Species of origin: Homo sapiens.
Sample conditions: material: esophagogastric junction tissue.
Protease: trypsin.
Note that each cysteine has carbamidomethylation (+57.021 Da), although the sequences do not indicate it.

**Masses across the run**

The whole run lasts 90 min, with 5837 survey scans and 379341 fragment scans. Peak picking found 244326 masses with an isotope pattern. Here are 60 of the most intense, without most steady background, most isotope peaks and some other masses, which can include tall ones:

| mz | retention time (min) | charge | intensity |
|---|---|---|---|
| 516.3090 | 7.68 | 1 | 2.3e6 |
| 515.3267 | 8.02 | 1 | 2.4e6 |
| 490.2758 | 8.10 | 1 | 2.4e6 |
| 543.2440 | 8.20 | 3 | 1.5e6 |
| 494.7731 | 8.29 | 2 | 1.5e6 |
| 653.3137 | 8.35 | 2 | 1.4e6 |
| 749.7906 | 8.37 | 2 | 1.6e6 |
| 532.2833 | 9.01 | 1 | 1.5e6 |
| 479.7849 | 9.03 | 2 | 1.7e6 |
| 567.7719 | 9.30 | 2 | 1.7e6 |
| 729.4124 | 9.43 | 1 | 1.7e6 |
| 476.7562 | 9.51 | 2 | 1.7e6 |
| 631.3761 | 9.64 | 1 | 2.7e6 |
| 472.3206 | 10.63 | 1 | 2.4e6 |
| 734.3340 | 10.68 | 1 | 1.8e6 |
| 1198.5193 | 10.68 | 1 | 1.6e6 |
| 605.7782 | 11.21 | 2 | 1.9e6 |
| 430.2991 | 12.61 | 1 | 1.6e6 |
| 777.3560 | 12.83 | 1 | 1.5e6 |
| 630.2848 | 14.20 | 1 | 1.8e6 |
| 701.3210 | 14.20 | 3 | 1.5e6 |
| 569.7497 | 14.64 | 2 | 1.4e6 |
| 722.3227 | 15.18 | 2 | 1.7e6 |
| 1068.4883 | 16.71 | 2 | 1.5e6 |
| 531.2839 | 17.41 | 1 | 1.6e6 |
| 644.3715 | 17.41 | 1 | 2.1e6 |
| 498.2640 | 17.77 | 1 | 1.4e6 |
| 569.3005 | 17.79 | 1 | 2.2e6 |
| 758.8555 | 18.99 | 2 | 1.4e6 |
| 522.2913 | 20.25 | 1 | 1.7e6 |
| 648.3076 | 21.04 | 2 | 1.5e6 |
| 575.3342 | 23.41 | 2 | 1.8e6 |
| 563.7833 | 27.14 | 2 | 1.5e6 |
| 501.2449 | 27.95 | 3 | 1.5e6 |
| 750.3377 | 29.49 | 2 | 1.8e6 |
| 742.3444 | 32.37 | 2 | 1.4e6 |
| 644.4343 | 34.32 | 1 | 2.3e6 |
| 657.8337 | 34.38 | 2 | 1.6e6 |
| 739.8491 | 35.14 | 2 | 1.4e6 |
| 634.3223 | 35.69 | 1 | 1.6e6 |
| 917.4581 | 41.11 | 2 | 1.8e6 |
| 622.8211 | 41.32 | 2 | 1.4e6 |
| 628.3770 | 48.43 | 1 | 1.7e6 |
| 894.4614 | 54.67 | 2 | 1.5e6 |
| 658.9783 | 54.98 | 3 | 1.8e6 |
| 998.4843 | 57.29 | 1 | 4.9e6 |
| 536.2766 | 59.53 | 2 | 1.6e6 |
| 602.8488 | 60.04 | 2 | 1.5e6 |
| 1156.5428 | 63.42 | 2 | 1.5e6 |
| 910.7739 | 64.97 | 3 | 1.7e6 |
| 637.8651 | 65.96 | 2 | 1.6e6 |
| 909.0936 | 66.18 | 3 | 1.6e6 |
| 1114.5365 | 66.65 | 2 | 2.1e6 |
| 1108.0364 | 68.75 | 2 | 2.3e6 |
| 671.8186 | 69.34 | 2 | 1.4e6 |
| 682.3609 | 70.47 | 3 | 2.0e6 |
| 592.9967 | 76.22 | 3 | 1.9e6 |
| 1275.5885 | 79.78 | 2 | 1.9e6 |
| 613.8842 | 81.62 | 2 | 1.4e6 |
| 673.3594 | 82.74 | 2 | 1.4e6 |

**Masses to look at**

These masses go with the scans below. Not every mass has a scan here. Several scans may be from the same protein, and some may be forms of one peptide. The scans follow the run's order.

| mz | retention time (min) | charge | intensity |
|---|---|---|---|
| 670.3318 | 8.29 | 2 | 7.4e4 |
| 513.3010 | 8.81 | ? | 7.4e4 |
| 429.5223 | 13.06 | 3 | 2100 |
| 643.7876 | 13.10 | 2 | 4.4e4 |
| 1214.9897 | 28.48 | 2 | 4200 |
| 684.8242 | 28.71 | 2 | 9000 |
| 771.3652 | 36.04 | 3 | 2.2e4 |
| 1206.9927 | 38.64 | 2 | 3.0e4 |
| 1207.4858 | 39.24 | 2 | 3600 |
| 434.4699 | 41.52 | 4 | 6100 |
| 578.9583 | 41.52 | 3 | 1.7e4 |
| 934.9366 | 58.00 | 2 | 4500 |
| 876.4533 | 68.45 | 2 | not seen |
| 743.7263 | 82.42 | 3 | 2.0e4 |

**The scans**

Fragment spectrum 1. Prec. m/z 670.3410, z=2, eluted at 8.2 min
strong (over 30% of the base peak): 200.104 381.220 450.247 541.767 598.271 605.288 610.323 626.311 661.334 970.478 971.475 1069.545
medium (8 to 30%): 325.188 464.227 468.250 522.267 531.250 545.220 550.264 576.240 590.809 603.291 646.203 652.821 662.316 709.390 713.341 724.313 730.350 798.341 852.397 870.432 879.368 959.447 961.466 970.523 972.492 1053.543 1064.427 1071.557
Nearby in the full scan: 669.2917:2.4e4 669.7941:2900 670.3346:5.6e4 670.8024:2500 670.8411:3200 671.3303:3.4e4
Hits:
1. AAQVTCVAASPHK: secure
From: Methylosome protein WDR77 (WDR77, Q9BQA1)
Peaks accounted for:
381.220  y3+
468.250  y4+
610.323  y6+
709.390  y7+
970.478  y9+
1069.545  y10+
730.350  b7+
959.447  b10+
450.247  y4-H2O+
522.267  y5-NH3+
852.397  y8-NH3+
626.311  y12-NH3++
661.334  prec-H2O++
971.475  y9+ isotope

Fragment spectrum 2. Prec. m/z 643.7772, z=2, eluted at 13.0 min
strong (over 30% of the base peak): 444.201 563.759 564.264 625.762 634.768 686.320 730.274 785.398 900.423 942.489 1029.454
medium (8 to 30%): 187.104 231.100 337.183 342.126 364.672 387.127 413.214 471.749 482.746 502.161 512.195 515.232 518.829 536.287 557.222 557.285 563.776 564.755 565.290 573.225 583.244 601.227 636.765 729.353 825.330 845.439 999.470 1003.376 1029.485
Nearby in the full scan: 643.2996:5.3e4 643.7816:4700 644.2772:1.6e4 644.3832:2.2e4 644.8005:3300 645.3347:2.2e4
Hits:
1. CPEDVELCHK: secure
From: Asparaginyl-tRNA synthetase (NARS2, Q96I59)
Peaks accounted for:
444.201  y3+
557.285  y4+
686.320  y5+
785.398  y6+
900.423  y7+
1029.454  y8+
515.232  y8++
563.759  y9++
387.127  b3+
502.161  b4+
601.227  b5+
730.274  b6+
1003.376  b8+
825.330  b7-H2O+
634.768  prec-H2O++
342.126  internal PED
564.264  y9++ isotope

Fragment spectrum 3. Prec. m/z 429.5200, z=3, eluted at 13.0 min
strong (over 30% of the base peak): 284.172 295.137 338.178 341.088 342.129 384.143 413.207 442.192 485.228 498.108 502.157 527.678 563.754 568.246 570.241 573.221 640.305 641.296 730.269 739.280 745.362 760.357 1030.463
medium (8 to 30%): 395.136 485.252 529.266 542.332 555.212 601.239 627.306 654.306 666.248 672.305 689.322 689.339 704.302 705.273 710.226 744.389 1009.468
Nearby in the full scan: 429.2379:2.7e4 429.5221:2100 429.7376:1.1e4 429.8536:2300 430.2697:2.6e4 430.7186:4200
Same neutral mass as scan 2, at another charge and at about the same time. Recurring here: that scan's b4+, b5+, b6+ and y9++.
Hits:
1. CPEDVELCHK: secure
From: Asparaginyl-tRNA synthetase (NARS2, Q96I59)
Peaks accounted for:
284.172  y2+
563.754  y9++
502.157  b4+
601.239  b5+
730.269  b6+

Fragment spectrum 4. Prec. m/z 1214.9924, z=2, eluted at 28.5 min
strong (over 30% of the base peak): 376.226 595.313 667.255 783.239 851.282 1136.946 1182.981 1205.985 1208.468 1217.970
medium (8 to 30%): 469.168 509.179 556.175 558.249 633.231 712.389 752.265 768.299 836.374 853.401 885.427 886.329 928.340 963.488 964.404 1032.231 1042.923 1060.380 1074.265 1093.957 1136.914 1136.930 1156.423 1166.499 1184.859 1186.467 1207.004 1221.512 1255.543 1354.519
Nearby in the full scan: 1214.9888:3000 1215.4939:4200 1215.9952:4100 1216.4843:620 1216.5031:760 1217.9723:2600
Hits:
1. EDTGTYTCM(ox)VSEEGGNSYGEVK: probable
From: Junctional adhesion molecule A (F11R, Q9Y624)
Peaks accounted for:
595.313  y5+
853.401  y8+
1255.543  y12+
667.255  b6+
768.299  b7+
928.340  b8+
836.374  y8-NH3+
1156.423  b10-H2O+
1205.985  prec-H2O++

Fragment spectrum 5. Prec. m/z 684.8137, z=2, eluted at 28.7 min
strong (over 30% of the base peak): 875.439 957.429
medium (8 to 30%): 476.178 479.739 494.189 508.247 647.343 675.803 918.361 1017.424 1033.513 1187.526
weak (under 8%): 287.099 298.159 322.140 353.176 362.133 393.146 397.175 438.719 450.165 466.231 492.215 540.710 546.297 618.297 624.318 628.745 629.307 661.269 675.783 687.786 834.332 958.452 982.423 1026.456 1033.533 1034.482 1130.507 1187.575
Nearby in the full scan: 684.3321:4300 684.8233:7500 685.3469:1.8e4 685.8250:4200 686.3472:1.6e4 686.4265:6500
Hits:
1. N(deam)GYGTPMTSNAVR: favoured
From: Junctional adhesion molecule A (F11R, Q9Y624), if the peptide is right
Peaks accounted for:
546.297  y5+
647.343  y6+
875.439  y8+
1033.513  y10+
393.146  b4+
494.189  b5+
479.739  y9-H2O++
508.247  y10-H2O++
618.297  y12-H2O++
476.178  b5-H2O+
675.803  prec-H2O++
322.140  internal YGT

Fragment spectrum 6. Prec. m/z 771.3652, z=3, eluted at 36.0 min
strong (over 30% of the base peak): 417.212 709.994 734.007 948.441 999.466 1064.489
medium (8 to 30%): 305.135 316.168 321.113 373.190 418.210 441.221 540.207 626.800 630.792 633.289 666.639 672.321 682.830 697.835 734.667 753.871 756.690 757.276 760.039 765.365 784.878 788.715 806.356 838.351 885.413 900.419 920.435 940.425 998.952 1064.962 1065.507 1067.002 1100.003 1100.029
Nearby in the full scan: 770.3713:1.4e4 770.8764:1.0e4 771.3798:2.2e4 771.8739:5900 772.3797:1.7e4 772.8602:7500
Hits:
1. LAMTPTERPHGSDICTSWPR: probable
From: Serine/threonine-protein kinase Nek9 (NEK9, Q8TD19)
Peaks accounted for:
806.356  y6+
784.878  y13++
948.441  y16++
998.952  y17++
1064.489  y18++
709.994  y18+++
1100.003  y19++
316.168  b3+
417.212  b4+
753.871  b14++
441.221  y3-NH3+
765.365  prec-H2O+++

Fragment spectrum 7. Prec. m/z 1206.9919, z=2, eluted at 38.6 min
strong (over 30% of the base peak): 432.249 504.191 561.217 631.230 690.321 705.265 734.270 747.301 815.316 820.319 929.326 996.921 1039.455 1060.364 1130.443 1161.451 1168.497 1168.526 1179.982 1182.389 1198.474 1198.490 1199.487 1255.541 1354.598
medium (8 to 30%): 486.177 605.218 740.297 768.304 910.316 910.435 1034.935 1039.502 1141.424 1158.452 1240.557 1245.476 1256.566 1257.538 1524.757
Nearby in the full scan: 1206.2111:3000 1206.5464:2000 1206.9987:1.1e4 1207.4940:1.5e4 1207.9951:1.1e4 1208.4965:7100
Hits:
1. EDTGTYTCMVSEEGGNSYGEVK: probable
From: Junctional adhesion molecule A (F11R, Q9Y624)
Peaks accounted for:
432.249  y4+
910.435  y9+
1039.455  y10+
1168.497  y11+
1255.541  y12+
1354.598  y13+
504.191  b5+
768.304  b7+
1158.452  b10+
1245.476  b11+
996.921  y18-H2O++
486.177  b5-H2O+
910.316  b8-H2O+
1130.443  a10+
1198.474  prec-NH3++

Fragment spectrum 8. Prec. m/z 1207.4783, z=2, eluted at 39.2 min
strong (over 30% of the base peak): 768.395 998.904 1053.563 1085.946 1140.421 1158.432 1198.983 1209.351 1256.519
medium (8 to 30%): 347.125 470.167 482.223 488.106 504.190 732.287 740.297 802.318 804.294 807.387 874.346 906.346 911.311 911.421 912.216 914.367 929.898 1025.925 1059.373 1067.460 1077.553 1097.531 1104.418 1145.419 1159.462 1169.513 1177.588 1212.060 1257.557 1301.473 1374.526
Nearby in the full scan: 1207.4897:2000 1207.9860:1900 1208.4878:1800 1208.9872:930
Hits: unassigned

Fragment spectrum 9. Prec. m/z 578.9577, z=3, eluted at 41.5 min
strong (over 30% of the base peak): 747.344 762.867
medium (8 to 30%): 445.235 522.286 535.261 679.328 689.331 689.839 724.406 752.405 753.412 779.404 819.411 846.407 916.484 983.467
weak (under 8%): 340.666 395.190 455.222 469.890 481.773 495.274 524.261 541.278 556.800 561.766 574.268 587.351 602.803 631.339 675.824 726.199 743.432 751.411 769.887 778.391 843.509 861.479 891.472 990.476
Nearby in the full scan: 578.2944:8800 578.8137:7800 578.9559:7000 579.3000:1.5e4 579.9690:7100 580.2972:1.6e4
Hits:
1. PIFGSLHHVPDLSCR: secure
From: Serine/threonine-protein kinase Nek9 (NEK9, Q8TD19)
Peaks accounted for:
535.261  y4+
747.344  y6+
846.407  y7+
983.467  y8+
689.331  y12++
762.867  y13++
819.411  y14++
752.405  b7+
445.235  b8++
724.406  a7+
689.839  y12++ isotope

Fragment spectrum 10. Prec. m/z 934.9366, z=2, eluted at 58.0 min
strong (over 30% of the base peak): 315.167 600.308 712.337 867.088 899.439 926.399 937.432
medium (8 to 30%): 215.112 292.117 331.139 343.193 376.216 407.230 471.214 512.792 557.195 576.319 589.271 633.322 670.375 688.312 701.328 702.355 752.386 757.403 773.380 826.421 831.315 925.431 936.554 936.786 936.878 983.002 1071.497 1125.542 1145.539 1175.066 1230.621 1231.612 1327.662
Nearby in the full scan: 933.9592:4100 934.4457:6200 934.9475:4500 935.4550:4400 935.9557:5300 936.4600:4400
Hits: no confident match

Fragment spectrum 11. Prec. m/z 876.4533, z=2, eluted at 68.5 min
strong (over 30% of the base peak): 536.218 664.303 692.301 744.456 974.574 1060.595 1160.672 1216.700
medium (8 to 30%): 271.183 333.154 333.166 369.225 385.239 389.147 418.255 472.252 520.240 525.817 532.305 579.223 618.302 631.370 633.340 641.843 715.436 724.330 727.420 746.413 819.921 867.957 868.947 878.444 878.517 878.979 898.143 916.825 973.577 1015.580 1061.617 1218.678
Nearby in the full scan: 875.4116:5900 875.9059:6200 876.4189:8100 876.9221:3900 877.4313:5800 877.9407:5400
Hits:
1. LCDFGVSTQLVNSIAK: secure
From: Dual specificity mitogen-activated protein kinase kinase 5 (MAP2K5, Q13163)
Peaks accounted for:
532.305  y5+
631.370  y6+
744.456  y7+
973.577  y9+
1060.595  y10+
1216.700  y12+
819.921  y15++
389.147  b3+
536.218  b4+
692.301  b6+
727.420  y7-NH3+
867.957  prec-NH3++

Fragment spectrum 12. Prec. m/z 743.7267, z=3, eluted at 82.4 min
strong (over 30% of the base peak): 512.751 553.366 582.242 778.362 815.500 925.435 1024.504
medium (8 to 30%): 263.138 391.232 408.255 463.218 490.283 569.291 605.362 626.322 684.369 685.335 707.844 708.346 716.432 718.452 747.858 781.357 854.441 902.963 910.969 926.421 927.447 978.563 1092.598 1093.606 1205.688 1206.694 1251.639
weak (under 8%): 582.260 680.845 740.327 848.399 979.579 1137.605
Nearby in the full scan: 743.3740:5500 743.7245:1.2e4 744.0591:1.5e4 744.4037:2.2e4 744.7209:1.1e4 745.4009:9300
Hits:
1. HCGNIPVFVINYPLTLKPF: secure
From: Asparaginyl-tRNA synthetase (NARS2, Q96I59)
Peaks accounted for:
263.138  y2+
391.232  y3+
605.362  y5+
718.452  y6+
815.500  y7+
408.255  y7++
978.563  y8+
1092.598  y9+
1205.688  y10+
582.242  b5+
778.362  b7+
925.435  b8+
463.218  b8++
1024.504  b9+
512.751  b9++
1137.605  b10+
569.291  b10++
1251.639  b11+
626.322  b11++
707.844  b12++
747.858  b13-NH3++
854.441  b15-H2O++
910.969  b16-H2O++
553.366  internal PLTLK
708.346  b12++ isotope
1093.606  y9+ isotope
1206.694  y10+ isotope

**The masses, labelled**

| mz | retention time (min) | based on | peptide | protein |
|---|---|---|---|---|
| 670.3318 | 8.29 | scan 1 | AAQVTCVAASPHK | WDR77 |
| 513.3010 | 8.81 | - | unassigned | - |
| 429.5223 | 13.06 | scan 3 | CPEDVELCHK | NARS2 |
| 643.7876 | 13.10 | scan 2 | CPEDVELCHK | NARS2 |
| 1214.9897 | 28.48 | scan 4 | EDTGTYTCM(ox)VSEEGGNSYGEVK | F11R |
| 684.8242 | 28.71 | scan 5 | N(deam)GYGTPMTSNAVR (uncertain) | F11R, if the peptide is right |
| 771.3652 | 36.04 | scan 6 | LAMTPTERPHGSDICTSWPR | NEK9 |
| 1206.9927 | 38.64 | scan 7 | EDTGTYTCMVSEEGGNSYGEVK | F11R |
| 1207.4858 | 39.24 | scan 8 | unassigned | - |
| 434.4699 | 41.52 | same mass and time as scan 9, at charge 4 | PIFGSLHHVPDLSCR | NEK9 |
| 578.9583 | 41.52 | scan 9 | PIFGSLHHVPDLSCR | NEK9 |
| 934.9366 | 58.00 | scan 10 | unassigned | - |
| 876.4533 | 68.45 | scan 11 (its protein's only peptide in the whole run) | LCDFGVSTQLVNSIAK | MAP2K5 (rests on one peptide) |
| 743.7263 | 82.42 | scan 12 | HCGNIPVFVINYPLTLKPF | NARS2 |

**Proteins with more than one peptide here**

- Scans 2, 3 and 12: 2 peptides of Asparaginyl-tRNA synthetase (NARS2, Q96I59). These scans cover residues 291-300 and 358-376 of its 477 residues.
- Scans 6 and 9: 2 peptides of Serine/threonine-protein kinase Nek9 (NEK9, Q8TD19). These scans cover residues 682-716 of its 979 residues.